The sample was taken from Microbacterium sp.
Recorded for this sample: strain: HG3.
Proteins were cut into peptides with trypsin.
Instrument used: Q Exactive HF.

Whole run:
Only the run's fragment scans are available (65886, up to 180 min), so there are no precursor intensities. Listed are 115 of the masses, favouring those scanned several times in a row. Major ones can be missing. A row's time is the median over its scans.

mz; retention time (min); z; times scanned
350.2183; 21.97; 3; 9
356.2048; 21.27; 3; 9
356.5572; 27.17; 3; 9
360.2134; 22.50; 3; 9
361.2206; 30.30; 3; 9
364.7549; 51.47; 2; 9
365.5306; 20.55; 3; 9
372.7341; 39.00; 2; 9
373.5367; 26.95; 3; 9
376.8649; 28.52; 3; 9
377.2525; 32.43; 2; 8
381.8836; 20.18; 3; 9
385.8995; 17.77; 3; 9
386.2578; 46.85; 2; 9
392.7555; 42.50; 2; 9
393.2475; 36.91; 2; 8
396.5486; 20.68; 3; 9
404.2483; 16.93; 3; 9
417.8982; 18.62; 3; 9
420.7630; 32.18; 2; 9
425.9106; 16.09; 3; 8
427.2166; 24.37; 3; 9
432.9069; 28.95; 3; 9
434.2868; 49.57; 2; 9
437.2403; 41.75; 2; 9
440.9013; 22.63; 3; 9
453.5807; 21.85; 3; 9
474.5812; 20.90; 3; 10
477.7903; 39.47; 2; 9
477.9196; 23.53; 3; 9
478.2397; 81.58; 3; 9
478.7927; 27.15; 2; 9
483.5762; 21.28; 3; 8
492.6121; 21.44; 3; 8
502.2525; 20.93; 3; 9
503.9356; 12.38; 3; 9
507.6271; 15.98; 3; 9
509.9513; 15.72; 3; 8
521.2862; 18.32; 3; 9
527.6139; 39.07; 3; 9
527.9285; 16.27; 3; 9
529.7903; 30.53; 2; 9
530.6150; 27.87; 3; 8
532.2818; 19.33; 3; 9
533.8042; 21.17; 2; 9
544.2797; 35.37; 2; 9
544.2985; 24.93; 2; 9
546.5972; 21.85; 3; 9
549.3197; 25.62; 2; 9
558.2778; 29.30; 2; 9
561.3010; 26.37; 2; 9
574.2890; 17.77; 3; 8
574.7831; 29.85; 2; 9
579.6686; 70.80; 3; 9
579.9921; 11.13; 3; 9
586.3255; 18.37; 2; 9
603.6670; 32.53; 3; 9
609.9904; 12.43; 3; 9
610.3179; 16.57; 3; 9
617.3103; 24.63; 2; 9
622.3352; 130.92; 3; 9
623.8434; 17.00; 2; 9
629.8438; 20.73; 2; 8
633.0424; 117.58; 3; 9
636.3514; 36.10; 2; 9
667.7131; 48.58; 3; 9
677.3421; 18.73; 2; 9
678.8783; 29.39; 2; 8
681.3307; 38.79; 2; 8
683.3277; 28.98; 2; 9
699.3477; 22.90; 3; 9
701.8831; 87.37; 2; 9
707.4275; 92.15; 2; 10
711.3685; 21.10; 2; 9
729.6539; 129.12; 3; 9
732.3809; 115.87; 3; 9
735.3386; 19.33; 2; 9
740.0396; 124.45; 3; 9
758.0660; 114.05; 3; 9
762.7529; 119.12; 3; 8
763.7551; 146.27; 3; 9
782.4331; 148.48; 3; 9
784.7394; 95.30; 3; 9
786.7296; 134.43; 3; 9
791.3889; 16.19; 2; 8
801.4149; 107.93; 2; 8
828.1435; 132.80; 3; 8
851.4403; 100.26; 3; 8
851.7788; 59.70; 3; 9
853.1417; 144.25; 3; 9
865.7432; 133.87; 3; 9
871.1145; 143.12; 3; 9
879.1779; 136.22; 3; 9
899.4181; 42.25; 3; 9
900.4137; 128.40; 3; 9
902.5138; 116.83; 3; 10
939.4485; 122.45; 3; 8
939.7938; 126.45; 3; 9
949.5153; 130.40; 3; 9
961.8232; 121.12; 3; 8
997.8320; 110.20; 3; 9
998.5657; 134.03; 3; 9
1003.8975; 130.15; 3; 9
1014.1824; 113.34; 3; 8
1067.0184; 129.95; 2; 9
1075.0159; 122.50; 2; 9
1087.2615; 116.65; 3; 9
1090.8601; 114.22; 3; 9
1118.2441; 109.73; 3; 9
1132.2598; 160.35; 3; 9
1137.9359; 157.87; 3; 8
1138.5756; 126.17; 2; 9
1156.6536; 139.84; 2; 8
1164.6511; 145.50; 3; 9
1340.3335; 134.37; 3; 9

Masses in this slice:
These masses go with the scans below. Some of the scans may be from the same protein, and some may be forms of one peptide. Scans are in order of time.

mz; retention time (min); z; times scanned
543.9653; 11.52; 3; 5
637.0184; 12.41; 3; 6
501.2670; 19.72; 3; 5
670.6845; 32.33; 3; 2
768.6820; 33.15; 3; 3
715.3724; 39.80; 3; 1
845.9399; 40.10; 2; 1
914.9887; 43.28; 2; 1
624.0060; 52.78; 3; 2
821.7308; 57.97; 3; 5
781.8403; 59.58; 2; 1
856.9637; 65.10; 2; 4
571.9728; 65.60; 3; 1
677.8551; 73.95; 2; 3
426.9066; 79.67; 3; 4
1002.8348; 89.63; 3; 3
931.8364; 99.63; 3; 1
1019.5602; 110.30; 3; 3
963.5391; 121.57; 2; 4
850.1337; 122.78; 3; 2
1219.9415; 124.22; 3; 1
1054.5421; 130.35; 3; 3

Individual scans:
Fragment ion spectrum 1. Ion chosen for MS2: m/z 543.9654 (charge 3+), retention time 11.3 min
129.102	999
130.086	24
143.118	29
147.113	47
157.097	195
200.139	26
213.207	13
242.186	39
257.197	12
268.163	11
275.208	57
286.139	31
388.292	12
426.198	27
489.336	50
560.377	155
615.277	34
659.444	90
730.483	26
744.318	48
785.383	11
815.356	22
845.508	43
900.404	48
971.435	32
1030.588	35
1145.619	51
Possible sequences:
  GVEAKN(deam)GQDAVATLKK | 0.98
Ion assignments: 129.10 is a2 | 130.09 is y1-NH3 | 147.11 is y1 | 157.10 is b2 | 200.14 is int. AK | 242.19 is int. LK | 257.20 is y2-H2O | 275.21 is y2 | 286.14 is b3 | 388.29 is y3 | 489.34 is y4 | 560.38 is y5 | 659.44 is y6 | 730.48 is y7 | 785.38 is b8 | 845.51 is y8 | 900.40 is b9 | 971.44 is b10 | 1030.59 is y10 | 1145.62 is y11

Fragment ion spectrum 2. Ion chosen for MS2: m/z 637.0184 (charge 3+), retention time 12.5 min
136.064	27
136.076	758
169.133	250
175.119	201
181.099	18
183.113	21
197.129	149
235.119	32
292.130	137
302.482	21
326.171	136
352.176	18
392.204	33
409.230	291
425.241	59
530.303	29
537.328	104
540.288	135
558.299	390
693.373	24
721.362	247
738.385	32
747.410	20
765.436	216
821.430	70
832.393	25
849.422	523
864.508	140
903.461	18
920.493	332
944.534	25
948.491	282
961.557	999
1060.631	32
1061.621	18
Possible sequences:
  RVGGSTYQVPVEVKPHR | 0.99
Ion assignments: 136.08 is Y immonium | 169.13 is int. VP-CO | 175.12 is y1 | 197.13 is int. VP | 235.12 is int. PH | 292.13 is int. YQ | 326.17 is int. PVE | 352.18 is b7-H2O(2+) | 392.20 is y3-NH3 | 409.23 is y3 | 425.24 is int. VPVE | 530.30 is a6 | 537.33 is y4 | 540.29 is b6-H2O | 558.30 is b6 | 693.37 is a7 | 721.36 is b7 | 765.44 is y6 | 821.43 is a8 | 832.39 is b8-NH3 | 849.42 is b8 | 864.51 is y7 | 920.49 is a9 | 944.53 is y8-NH3 | 948.49 is b9 | 961.56 is y8 | 1060.63 is y9

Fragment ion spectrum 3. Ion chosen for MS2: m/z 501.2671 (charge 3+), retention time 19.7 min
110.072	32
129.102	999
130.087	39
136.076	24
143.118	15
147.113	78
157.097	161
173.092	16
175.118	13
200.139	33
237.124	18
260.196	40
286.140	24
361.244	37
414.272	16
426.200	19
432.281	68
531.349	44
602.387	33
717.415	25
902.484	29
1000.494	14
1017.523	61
Relative to scan 1, the neutral mass is about 128.09 Da lighter. The peaks in common include scan 1's b2, b3 and y1. Moved by the same mass: scan 1's y3 to 260.20 (y2 here), y4 to 361.24 (y3 here), y5 to 432.28 (y4 here), y6 to 531.35 (y5 here), y7 to 602.39 (y6 here).
Possible sequences:
  GVEAKN(deam)GQDAVATLK | 0.90
  GVEAKNGQ(deam)DAVATLK | 0.05
The fragments leave the site open.
Ion assignments for the first candidate: 129.10 is a2 | 130.09 is y1-NH3 | 147.11 is y1 | 157.10 is b2 | 173.09 is int. AT | 200.14 is int. AK | 260.20 is y2 | 286.14 is b3 | 361.24 is y3 | 414.27 is y4-H2O | 432.28 is y4 | 531.35 is y5 | 602.39 is y6 | 717.42 is y7 | 1000.49 is y10-NH3 | 1017.52 is y10

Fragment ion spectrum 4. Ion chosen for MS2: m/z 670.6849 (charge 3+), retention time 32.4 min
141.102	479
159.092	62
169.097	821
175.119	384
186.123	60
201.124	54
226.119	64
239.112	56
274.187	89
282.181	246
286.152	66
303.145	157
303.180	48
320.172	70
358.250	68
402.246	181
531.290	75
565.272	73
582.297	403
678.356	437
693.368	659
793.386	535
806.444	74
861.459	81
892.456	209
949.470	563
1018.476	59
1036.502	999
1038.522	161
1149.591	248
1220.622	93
Possible sequences:
  YRGTSKPALSGVDFEVQR | 0.99
Ion assignments: 141.10 is int. PA-CO | 169.10 is int. PA | 175.12 is y1 | 201.12 is int. LS | 282.18 is int. PAL | 286.15 is y2-NH3 | 303.15 is b2-NH3 | 303.18 is y2 | 320.17 is b2 | 402.25 is y3 | 531.29 is y4 | 565.27 is b5 | 678.36 is y5 | 693.37 is b6 | 793.39 is y6 | 861.46 is b8 | 892.46 is y7 | 949.47 is y8 | 1036.50 is y9 | 1149.59 is y10 | 1220.62 is y11

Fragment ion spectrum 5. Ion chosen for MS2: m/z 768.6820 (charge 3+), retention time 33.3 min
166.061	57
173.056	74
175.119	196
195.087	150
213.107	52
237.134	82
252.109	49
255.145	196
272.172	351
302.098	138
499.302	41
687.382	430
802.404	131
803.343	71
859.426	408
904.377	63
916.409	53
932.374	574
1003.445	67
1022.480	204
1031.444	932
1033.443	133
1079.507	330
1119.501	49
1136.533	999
Possible sequences:
  DGEMVRDEVHGGYGDTSNIPR | 0.99
Ion assignments: 173.06 is b2 | 175.12 is y1 | 195.09 is int. HG | 237.13 is int. VH | 252.11 is int. HGG | 255.15 is y2-NH3 | 272.17 is y2 | 302.10 is b3 | 499.30 is y4 | 687.38 is y6 | 802.40 is y7 | 859.43 is y8 | 904.38 is a8 | 932.37 is b8 | 1003.45 is a9 | 1022.48 is y9 | 1031.44 is b9 | 1079.51 is y10 | 1119.50 is y11-NH3 | 1136.53 is y11

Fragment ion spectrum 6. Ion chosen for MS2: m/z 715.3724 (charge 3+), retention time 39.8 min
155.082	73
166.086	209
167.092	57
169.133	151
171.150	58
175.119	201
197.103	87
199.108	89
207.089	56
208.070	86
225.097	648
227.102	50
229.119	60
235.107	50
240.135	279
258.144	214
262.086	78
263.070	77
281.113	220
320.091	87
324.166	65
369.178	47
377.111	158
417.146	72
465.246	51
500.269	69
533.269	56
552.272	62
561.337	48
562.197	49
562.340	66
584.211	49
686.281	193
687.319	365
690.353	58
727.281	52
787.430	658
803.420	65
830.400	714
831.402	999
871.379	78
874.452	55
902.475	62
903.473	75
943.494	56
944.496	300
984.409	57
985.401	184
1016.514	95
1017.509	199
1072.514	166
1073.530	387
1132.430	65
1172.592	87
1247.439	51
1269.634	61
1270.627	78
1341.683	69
Possible sequences:
  SHVEVHLAGPVNDPETLATR picked at isotope +2 | 0.90
Ion assignments: 175.12 is y1 | 197.10 is a2 | 207.09 is b2-H2O | 225.10 is b2 | 324.17 is b3 | 465.25 is int. HVEV | 552.27 is b5 | 561.34 is y5 | 562.34 is y5 isotope | 787.43 is y7 | 902.48 is y8 | 903.47 is y8 isotope | 1016.51 is y9 | 1017.51 is y9 isotope | 1269.63 is y12 | 1270.63 is y12 isotope

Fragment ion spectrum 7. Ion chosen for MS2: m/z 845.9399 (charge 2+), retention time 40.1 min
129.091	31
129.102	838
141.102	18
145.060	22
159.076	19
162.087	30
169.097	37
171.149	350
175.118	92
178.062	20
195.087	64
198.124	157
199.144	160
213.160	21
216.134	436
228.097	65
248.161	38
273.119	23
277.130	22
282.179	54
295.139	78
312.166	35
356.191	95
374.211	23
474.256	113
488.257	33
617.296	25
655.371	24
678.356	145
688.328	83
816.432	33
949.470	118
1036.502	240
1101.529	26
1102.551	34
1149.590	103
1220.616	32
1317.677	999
Compared with scan 4, this peptide measures about 319.17 Da lighter. The peaks in common include scan 4's y1, y5, y8, y9, y10 and y11.
Possible sequences:
  GTSKPALSGVDFEVQR | 0.99
Ion assignments: 141.10 is int. PA-CO | 145.06 is int. SG | 159.08 is b2 | 169.10 is int. PA | 175.12 is y1 | 198.12 is int. SK-H2O | 216.13 is int. SK | 228.10 is b3-H2O | 282.18 is int. PAL | 356.19 is b4-H2O | 655.37 is b7 | 678.36 is y5 | 949.47 is y8 | 1036.50 is y9 | 1149.59 is y10 | 1220.62 is y11 | 1317.68 is y12

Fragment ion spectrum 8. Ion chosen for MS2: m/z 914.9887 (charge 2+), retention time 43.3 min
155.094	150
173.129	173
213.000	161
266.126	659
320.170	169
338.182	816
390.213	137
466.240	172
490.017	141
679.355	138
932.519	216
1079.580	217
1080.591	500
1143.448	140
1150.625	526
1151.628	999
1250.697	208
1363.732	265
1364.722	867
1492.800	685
Possible sequences:
  TVHQNVAFTLQVTGASR | 0.90
Ion assignments: 173.13 is a2 | 320.17 is b3-H2O | 338.18 is b3 | 390.21 is y4 | 466.24 is b4 | 679.36 is b6 | 932.52 is y9 | 1079.58 is y10 | 1150.63 is y11 | 1363.73 is y13

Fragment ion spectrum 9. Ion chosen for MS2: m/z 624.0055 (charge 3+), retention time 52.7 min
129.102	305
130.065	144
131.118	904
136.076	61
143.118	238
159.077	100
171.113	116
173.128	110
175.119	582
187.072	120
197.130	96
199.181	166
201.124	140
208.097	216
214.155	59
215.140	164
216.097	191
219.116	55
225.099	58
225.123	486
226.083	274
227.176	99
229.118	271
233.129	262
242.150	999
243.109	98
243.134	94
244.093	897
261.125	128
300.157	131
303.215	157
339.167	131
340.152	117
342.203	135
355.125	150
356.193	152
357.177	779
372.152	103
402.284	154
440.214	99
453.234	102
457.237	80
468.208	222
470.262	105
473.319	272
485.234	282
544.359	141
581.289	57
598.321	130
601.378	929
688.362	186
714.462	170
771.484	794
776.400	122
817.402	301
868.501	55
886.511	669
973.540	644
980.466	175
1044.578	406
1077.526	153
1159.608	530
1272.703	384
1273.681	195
Possible sequences:
  LQNEILDASN(deam)GLGAAVKR | 0.99
Ion assignments: 143.12 is int. GL-CO | 159.08 is int. AS | 171.11 is int. GL | 175.12 is y1 | 187.07 is int. DA | 199.18 is int. IL-CO | 201.12 is int. LD-CO | 214.16 is a2 | 215.14 is int. EI-CO | 216.10 is int. NE-CO | 225.12 is b2-NH3 | 226.08 is int. NE-H2O | 227.18 is int. IL | 229.12 is int. LD | 242.15 is b2 | 243.11 is int. QN | 243.13 is int. EI | 244.09 is int. NE | 300.16 is int. LDA | 303.22 is y2 | 339.17 is b3-NH3 | 342.20 is int. ILD | 356.19 is b3 | 357.18 is int. NEI | 372.15 is int. QNE | 402.28 is y3 | 457.24 is a4 | 468.21 is b4-NH3 | 470.26 is int. NEIL | 473.32 is y4 | 485.23 is b4 | 544.36 is y5 | 581.29 is b5-NH3 | 598.32 is b5 | 601.38 is y6 | 714.46 is y7 | 771.48 is y8 | 886.51 is y9 | 973.54 is y10 | 1044.58 is y11 | 1159.61 is y12 | 1272.70 is y13

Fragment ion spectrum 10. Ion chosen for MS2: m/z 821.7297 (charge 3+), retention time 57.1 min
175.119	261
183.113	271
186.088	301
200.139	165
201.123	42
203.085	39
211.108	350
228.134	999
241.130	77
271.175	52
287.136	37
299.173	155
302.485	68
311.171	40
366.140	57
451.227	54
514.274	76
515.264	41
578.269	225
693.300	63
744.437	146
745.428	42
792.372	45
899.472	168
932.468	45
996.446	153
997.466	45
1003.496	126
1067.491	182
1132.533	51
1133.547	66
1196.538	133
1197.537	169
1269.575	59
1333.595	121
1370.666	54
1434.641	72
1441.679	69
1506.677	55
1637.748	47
Possible sequences:
  INAGGTTVLMATHEAGFVDQM(ox)QR | 0.99
Ion assignments: 175.12 is y1 | 183.11 is int. TV-H2O | 186.09 is int. NA | 200.14 is a2 | 201.12 is int. TV | 203.09 is int. MA | 211.11 is b2-NH3 | 228.13 is b2 | 271.18 is a3 | 287.14 is int. AGGT | 299.17 is b3 | 514.27 is y4-CH4SO | 578.27 is y4 | 693.30 is y5 | 792.37 is y6 | 996.45 is y8 | 1003.50 is y9-CH4SO | 1067.49 is y9 | 1132.53 is y10-CH4SO | 1196.54 is y10 | 1197.54 is y10 isotope | 1333.60 is y11 | 1434.64 is y12 | 1441.68 is y13-CH4SO

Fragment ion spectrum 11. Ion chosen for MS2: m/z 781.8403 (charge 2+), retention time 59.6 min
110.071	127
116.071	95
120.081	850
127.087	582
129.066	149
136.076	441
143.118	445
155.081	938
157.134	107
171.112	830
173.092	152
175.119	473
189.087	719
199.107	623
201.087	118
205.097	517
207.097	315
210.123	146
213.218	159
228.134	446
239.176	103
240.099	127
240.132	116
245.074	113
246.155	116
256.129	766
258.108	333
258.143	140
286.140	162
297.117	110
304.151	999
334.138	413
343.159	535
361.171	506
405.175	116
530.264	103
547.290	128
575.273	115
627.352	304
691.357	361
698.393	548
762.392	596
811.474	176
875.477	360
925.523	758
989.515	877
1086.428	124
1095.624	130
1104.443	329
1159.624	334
Possible sequences:
  LGLSDEDDEEVGPTS | 0.90
Ion assignments: 143.12 is a2 | 171.11 is b2 | 189.09 is y2-H2O | 207.10 is y2 | 240.13 is int. GLS-H2O | 256.13 is int. GPT | 258.14 is int. GLS | 286.14 is y3-H2O | 304.15 is y3 | 343.16 is y4-H2O | 361.17 is y4

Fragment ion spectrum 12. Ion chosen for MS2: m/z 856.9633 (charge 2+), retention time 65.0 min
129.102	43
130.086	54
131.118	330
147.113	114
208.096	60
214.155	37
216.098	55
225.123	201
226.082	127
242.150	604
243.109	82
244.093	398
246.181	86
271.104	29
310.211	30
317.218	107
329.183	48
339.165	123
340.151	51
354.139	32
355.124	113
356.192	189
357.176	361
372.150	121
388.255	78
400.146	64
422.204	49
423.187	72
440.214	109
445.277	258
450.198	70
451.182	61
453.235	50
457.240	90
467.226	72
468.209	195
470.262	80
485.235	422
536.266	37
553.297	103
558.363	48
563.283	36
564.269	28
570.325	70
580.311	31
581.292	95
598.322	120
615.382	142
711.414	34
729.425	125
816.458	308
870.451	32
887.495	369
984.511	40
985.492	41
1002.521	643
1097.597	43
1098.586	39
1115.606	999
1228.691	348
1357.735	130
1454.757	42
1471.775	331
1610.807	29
Against scan 9, the neutral mass is about 157.08 Da lighter. The peaks in common include that scan's b2, b3, b4 and b5. Moved by the same mass: that scan's y9 to 729.43 (y8 here), y10 to 816.46 (y9 here), y11 to 887.50 (y10 here), y12 to 1002.52 (y11 here), y13 to 1115.61 (y12 here).
Possible sequences:
  LQNEILDASNGLGAAVK | 0.99
Ion assignments: 129.10 is y1-H2O | 130.09 is y1-NH3 | 147.11 is y1 | 214.16 is a2 | 216.10 is int. NE-CO | 225.12 is b2-NH3 | 226.08 is int. NE-H2O | 242.15 is b2 | 243.11 is int. QN | 244.09 is int. NE | 246.18 is y2 | 317.22 is y3 | 339.17 is b3-NH3 | 354.14 is int. QNE-H2O | 356.19 is b3 | 357.18 is int. NEI | 372.15 is int. QNE | 388.26 is y4 | 445.28 is y5 | 457.24 is a4 | 467.23 is b4-H2O | 468.21 is b4-NH3 | 470.26 is int. NEIL | 485.24 is b4 | 558.36 is y6 | 570.33 is a5 | 580.31 is b5-H2O | 581.29 is b5-NH3 | 598.32 is b5 | 615.38 is y7 | 729.43 is y8 | 816.46 is y9 | 887.50 is y10 | 985.49 is y11-NH3 | 1002.52 is y11 | 1097.60 is y12-H2O | 1098.59 is y12-NH3 | 1115.61 is y12 | 1228.69 is y13 | 1357.74 is y14 | 1454.76 is y15-NH3 | 1471.78 is y15

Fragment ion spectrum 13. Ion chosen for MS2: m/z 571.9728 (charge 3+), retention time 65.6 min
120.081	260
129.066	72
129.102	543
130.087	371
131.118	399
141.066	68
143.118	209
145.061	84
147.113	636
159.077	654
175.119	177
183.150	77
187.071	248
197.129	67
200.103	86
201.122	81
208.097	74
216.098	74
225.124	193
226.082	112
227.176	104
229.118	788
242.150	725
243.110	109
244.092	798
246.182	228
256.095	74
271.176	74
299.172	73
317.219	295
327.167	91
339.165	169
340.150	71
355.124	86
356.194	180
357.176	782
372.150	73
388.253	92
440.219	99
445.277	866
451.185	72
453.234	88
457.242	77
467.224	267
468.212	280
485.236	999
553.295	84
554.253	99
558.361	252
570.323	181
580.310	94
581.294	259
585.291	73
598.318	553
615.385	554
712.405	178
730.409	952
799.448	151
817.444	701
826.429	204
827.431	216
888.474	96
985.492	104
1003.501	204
Compared with scan 12, this peptide measures about 0.98 Da heavier. The peaks in common include that scan's b5, y1, y2, y3, y4, y5, y6 and y7. Shifted by that mass: that scan's y8 to 730.41, y9 to 817.44, y10 to 888.47, y11 to 1003.50.
Possible sequences:
  LQNEILDASN(deam)GLGAAVK | 0.99
Ion assignments: 129.07 is int. GA | 129.10 is y1-H2O | 130.09 is y1-NH3 | 141.07 is int. AS-H2O | 147.11 is y1 | 159.08 is int. AS | 187.07 is int. DA | 200.10 is int. GAA | 201.12 is int. LD-CO | 216.10 is int. NE-CO | 225.12 is b2-NH3 | 226.08 is int. NE-H2O | 227.18 is int. IL | 229.12 is int. LD | 242.15 is b2 | 243.11 is int. QN | 244.09 is int. NE | 246.18 is y2 | 299.17 is int. GLGA | 317.22 is y3 | 339.17 is b3-NH3 | 356.19 is b3 | 357.18 is int. NEI | 372.15 is int. QNE | 388.25 is y4 | 445.28 is y5 | 457.24 is a4 | 467.22 is b4-H2O | 468.21 is b4-NH3 | 485.24 is b4 | 558.36 is y6 | 570.32 is a5 | 580.31 is b5-H2O | 581.29 is b5-NH3 | 598.32 is b5 | 615.39 is y7 | 730.41 is y8 | 817.44 is y9 | 826.43 is b7 | 827.43 is b7 isotope | 888.47 is y10 | 985.49 is y11-H2O | 1003.50 is y11

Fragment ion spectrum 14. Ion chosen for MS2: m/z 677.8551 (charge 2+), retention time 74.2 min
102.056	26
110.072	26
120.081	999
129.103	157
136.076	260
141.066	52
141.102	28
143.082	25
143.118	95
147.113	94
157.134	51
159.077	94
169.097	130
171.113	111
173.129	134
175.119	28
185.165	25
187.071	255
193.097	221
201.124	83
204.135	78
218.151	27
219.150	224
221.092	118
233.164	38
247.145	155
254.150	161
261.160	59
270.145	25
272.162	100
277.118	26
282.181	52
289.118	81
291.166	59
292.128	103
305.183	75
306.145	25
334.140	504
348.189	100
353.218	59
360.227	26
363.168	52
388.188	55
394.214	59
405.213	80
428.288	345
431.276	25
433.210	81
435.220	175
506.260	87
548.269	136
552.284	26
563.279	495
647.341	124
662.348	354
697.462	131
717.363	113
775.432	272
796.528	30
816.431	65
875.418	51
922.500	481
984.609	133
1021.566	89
Possible sequences:
  GEFVFLVGASGSGK | 0.99
Ion assignments: 102.06 is E immonium | 120.08 is F immonium | 129.10 is y1-H2O | 147.11 is y1 | 159.08 is a2 | 187.07 is b2 | 204.14 is y2 | 219.15 is int. FV-CO | 233.16 is int. FL-CO | 247.15 is int. FV | 261.16 is int. FL | 277.12 is int. EF | 291.17 is y3 | 306.15 is a3 | 334.14 is b3 | 348.19 is y4 | 360.23 is int. VFL | 394.21 is int. FVF | 405.21 is a4 | 433.21 is b4 | 435.22 is y5 | 506.26 is y6 | 563.28 is y7 | 662.35 is y8 | 775.43 is y9 | 922.50 is y10 | 1021.57 is y11

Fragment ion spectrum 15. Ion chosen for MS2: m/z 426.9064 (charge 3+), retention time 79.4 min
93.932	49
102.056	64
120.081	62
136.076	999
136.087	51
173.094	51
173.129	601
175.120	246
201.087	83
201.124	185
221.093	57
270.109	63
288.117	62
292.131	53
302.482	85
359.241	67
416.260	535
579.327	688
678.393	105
Possible sequences:
  SLAESIVYGALR | 0.50
  SIAESIVYGALR | 0.50
The sequence fits with Ile and with Leu.
Ion assignments for the first candidate: 102.06 is E immonium | 136.08 is Y immonium | 173.09 is int. AE-CO | 173.13 is a2 | 175.12 is y1 | 201.09 is int. AE | 201.12 is b2 | 221.09 is int. YG | 270.11 is int. AES-H2O | 288.12 is int. AES | 292.13 is int. YGA | 359.24 is y3 | 416.26 is y4 | 579.33 is y5 | 678.39 is y6

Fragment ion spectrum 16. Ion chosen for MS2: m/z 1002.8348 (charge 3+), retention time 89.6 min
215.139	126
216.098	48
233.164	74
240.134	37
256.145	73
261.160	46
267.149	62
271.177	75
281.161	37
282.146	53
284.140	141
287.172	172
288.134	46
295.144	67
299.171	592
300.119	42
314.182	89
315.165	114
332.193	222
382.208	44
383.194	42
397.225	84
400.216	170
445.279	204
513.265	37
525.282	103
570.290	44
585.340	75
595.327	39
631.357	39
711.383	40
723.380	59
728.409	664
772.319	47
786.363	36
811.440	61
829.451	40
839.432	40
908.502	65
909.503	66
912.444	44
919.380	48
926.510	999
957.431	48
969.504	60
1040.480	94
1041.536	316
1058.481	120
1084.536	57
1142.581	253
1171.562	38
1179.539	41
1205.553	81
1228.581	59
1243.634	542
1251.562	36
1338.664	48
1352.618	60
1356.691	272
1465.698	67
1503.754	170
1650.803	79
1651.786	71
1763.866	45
Possible sequences:
  NAITGKPEGTN(deam)GSQFFITTDPTPWLQGK | 0.98
Ion assignments: 215.14 is int. IT | 216.10 is int. SQ | 233.16 is int. FI-CO | 256.15 is int. PW-CO | 261.16 is int. FI | 267.15 is int. FF-CO | 271.18 is a3 | 281.16 is b3-H2O | 282.15 is b3-NH3 | 284.14 is int. PW | 287.17 is int. TGK | 295.14 is int. FF | 299.17 is b3 | 314.18 is y3-H2O | 315.17 is y3-NH3 | 332.19 is y3 | 382.21 is b4-H2O | 383.19 is b4-NH3 | 397.23 is int. PWL | 400.22 is b4 | 445.28 is y4 | 525.28 is int. PWLQ | 585.34 is b6 | 595.33 is int. PTPWL | 631.36 is y5 | 711.38 is y6-NH3 | 723.38 is int. PTPWLQ | 728.41 is y6 | 811.44 is b8 | 829.45 is y7 | 908.50 is y8-H2O | 909.50 is y8-H2O isotope | 926.51 is y8 | 969.50 is b10 | 1041.54 is y9 | 1084.54 is b11 | 1142.58 is y10 | 1228.58 is b13 | 1243.63 is y11 | 1356.69 is y12 | 1503.75 is precursor(2+) | 1650.80 is b16 | 1763.87 is b17

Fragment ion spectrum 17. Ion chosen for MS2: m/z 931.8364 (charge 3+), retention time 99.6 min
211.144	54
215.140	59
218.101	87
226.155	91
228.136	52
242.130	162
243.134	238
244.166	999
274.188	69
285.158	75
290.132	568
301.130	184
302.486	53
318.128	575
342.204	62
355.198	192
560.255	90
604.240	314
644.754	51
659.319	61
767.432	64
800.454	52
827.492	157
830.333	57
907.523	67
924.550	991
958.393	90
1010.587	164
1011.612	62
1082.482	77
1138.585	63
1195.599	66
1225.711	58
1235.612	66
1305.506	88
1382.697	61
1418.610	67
Possible sequences:
  WMIEVQGVPADRVVMAPLGGLTVEPK picked at isotope +1 | 0.90
Ion assignments: 211.14 is int. PL | 215.14 is int. LT | 226.16 is y2-H2O | 228.14 is int. VQ | 243.13 is int. IE | 244.17 is y2 | 285.16 is int. VQG | 290.13 is a2 | 318.13 is b2 | 342.20 is int. IEV | 355.20 is y3-H2O | 560.26 is b4 | 659.32 is b5 | 800.45 is y8 | 1010.59 is y10 | 1382.70 is b12

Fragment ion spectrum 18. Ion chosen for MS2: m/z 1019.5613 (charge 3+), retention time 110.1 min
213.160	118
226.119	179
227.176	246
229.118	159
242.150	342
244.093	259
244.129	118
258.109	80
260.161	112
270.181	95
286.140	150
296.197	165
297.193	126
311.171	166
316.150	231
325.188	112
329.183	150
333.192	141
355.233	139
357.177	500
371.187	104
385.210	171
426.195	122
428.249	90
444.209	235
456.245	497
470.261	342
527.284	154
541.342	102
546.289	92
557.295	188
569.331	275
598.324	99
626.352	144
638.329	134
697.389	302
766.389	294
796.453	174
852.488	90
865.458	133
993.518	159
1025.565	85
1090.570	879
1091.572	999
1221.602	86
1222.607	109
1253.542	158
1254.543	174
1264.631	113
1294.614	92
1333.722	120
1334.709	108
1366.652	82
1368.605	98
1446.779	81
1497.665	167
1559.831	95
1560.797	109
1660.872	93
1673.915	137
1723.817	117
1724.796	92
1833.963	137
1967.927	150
Possible sequences:
  AVVDAIGAVQTGPGDRPVEPVVLQSIDIVAA | 0.90
Ion assignments: 242.15 is y3-H2O | 260.16 is y3 | 270.18 is b3 | 385.21 is b4 | 428.25 is a5 | 456.25 is b5 | 470.26 is y5-H2O | 569.33 is b6 | 626.35 is b7 | 697.39 is b8 | 796.45 is b9 | 1025.57 is b11 | 1333.72 is b27-H2O(2+)
Apparently also in the isolation window: ILQDPDTTFRFDASDLMPGAVGAGTFWK (3+, m/z 1019.50): 227.18 is b2 | 333.19 is y2 | 355.23 is b3 | 638.33 is y5 | 766.39 is y7 | 865.46 is y8 | 993.52 is y10 | 1090.57 is y11 | 1221.60 is y12

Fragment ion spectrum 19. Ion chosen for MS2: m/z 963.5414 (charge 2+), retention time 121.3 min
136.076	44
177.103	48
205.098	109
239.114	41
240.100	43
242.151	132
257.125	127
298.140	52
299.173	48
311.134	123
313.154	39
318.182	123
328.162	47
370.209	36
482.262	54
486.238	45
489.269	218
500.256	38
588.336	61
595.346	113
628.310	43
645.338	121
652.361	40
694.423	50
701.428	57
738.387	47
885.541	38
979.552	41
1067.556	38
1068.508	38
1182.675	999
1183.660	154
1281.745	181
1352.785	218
Possible sequences:
  GFIQQAVPEALALVGLDGK | 0.99
Ion assignments: 177.10 is a2 | 205.10 is b2 | 242.15 is int. IQ | 257.13 is int. QQ | 298.14 is int. PEA | 299.17 is int. QAV | 318.18 is b3 | 328.16 is int. QQA | 370.21 is int. IQQ | 482.26 is int. PEALA | 489.27 is y5 | 588.34 is y6 | 595.35 is int. PEALAL | 628.31 is b6-NH3 | 645.34 is b6 | 701.43 is y7 | 885.54 is y9 | 1182.68 is y12 | 1281.75 is y13 | 1352.79 is y14

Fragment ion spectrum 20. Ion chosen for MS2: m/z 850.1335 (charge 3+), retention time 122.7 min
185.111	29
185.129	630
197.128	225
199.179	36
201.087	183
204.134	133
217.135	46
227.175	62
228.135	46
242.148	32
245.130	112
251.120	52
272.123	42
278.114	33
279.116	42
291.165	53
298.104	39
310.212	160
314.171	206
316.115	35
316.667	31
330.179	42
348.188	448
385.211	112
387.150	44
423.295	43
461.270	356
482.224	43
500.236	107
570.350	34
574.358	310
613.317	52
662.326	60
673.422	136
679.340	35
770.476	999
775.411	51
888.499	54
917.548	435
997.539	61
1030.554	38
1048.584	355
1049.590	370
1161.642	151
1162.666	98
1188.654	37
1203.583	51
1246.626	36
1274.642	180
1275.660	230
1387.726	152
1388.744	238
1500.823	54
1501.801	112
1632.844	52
Possible sequences:
  LAEADLIDRYNLLMFPVLLGSGK | 0.99
Ion assignments: 185.13 is b2 | 197.13 is int. PV | 199.18 is int. LI-CO | 201.09 is int. AE | 204.13 is y2 | 217.14 is int. LM-CO | 227.18 is int. LI | 228.14 is int. NL | 245.13 is int. LM | 251.12 is int. MF-CO | 272.12 is int. AEA | 278.11 is int. YN | 279.12 is int. MF | 291.17 is y3 | 298.10 is int. EAD-H2O | 310.21 is int. PVL | 314.17 is b3 | 316.12 is int. EAD | 330.18 is y4-H2O | 348.19 is y4 | 385.21 is b4 | 387.15 is int. AEAD | 423.30 is int. PVLL | 461.27 is y5 | 482.22 is b5-H2O | 500.24 is b5 | 574.36 is y6 | 613.32 is b6 | 673.42 is y7 | 770.48 is y8 | 917.55 is y9 | 997.54 is b9 | 1048.58 is y10 | 1049.59 is y10 isotope | 1274.64 is b11 | 1387.73 is b12 | 1500.82 is b13

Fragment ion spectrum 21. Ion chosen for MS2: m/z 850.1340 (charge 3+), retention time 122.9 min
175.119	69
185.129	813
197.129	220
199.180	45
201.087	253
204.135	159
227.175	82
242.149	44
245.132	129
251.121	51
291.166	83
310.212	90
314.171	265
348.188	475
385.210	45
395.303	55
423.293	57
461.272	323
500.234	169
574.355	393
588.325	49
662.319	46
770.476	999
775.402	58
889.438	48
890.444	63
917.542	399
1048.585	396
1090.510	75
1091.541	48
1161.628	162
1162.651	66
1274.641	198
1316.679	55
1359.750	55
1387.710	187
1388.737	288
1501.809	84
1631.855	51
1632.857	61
The same precursor as scan 20 and at about the same time. Recurring here: scan 20's y2, y3, y4, y5, y6, y8, y9 and y10.
Possible sequences:
  LAEADLIDRYNLLMFPVLLGSGK | 0.99
Ion assignments: 185.13 is b2 | 197.13 is int. PV | 199.18 is int. LI-CO | 201.09 is int. AE | 204.14 is y2 | 227.18 is int. LI | 245.13 is int. LM | 291.17 is y3 | 310.21 is int. PVL | 314.17 is b3 | 348.19 is y4 | 385.21 is b4 | 423.29 is int. PVLL | 461.27 is y5 | 500.23 is b5 | 574.36 is y6 | 770.48 is y8 | 917.54 is y9 | 1048.59 is y10 | 1274.64 is b11 | 1387.71 is b12 | 1631.86 is b14 | 1632.86 is b14 isotope

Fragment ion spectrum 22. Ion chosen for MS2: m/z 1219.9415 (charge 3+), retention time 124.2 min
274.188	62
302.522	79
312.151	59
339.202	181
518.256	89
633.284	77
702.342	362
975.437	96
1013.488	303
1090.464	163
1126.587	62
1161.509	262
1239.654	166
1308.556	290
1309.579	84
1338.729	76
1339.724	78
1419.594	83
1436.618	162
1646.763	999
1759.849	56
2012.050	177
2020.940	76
Possible sequences:
  LRDTTDPVDLLVNNAGFGLPLQFADNDIDDEVR | 0.99
Ion assignments: 274.19 is y2 | 339.20 is int. PLQ | 518.26 is y4 | 633.28 is y5 | 702.34 is b6 | 975.44 is y8 | 1013.49 is b9 | 1090.46 is y9 | 1126.59 is b10 | 1161.51 is y10 | 1239.65 is b11 | 1308.56 is y11 | 1338.73 is b12 | 1339.72 is b12 isotope | 1419.59 is y12-NH3 | 1436.62 is y12 | 1646.76 is y14 | 1759.85 is y15 | 2012.05 is b19 | 2020.94 is y18

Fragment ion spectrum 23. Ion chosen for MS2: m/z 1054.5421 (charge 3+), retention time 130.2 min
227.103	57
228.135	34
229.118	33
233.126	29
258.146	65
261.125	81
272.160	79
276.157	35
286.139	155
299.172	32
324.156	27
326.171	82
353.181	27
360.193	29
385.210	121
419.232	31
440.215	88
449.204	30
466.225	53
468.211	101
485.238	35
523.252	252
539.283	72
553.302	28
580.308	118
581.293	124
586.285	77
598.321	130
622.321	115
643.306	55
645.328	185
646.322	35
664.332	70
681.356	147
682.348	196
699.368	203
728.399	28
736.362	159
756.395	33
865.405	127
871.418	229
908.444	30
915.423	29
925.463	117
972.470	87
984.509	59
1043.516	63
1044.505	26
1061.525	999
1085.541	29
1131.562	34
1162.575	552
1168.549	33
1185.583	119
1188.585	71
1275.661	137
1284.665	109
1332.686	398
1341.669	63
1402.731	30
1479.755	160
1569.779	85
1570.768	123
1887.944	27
Possible sequences:
  RNAITGKPEGTNGSQFFITTDPTPWLQGK | 0.60
  other | 0.40
Ion assignments: 228.14 is b4(2+) | 539.28 is b5-NH3 | 622.32 is y11(2+) | 728.40 is y6 | 756.40 is b15(2+) | 1162.58 is y21(2+) | 1479.76 is b27(2+)

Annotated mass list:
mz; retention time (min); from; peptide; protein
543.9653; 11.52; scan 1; GVEAKN(deam)GQDAVATLKK; rpsG
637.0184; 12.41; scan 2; RVGGSTYQVPVEVKPHR; rpsG
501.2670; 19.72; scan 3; GVEAKN(deam)GQDAVATLK (site uncertain); rpsG
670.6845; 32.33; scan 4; YRGTSKPALSGVDFEVQR; ftsE
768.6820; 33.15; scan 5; DGEMVRDEVHGGYGDTSNIPR; ftsE
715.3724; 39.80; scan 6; SHVEVHLAGPVNDPETLATR picked at isotope +2; -
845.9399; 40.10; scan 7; GTSKPALSGVDFEVQR; ftsE
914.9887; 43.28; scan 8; TVHQNVAFTLQVTGASR; a variant or close relative of ftsE
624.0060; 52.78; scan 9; LQNEILDASN(deam)GLGAAVKR; rpsG
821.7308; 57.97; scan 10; INAGGTTVLMATHEAGFVDQM(ox)QR; ftsE
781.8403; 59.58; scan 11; LGLSDEDDEEVGPTS; ftsE
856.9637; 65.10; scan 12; LQNEILDASNGLGAAVK; rpsG
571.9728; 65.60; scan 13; LQNEILDASN(deam)GLGAAVK; rpsG
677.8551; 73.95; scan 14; GEFVFLVGASGSGK; ftsE
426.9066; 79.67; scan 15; SLAESIVYGALR (I or L uncertain); rpsG
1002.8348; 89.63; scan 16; NAITGKPEGTN(deam)GSQFFITTDPTPWLQGK; Peptidylprolyl isomerase (A0ACD4B5Z3)
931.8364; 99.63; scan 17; WMIEVQGVPADRVVMAPLGGLTVEPK picked at isotope +1; -
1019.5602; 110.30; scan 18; AVVDAIGAVQTGPGDRPVEPVVLQSIDIVAA; Peptidylprolyl isomerase (A0ACD4B5Z3)
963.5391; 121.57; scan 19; GFIQQAVPEALALVGLDGK; ftsE
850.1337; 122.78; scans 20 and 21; LAEADLIDRYNLLMFPVLLGSGK; -
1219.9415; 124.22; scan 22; LRDTTDPVDLLVNNAGFGLPLQFADNDIDDEVR; -
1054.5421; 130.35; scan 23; RNAITGKPEGTNGSQFFITTDPTPWLQGK (uncertain); Peptidylprolyl isomerase (A0ACD4B5Z3), if the peptide is right

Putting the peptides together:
- Scans 1, 2, 3, 9, 12, 13 and 15: 6 peptides of 30S ribosomal protein S7 (rpsG, A0ACD4B4C4, Microbacterium maritypicum). These scans cover residues 37-64, 79-95 and 120-137 of its 156 residues.
- Scans 4, 5, 7, 8, 10, 11, 14 and 19: 8 peptides of Cell division ATP-binding protein FtsE (ftsE, A0A4Y4B7T2, Microbacterium maritypicum) or of its close relatives.
- Scans 16 and 18: 2 peptides of Peptidylprolyl isomerase (NMQ05_00110, A0ACD4B5Z3, Microbacterium maritypicum). These scans cover residues 114-141 and 155-185 of its 185 residues. Scan 23 may belong here too.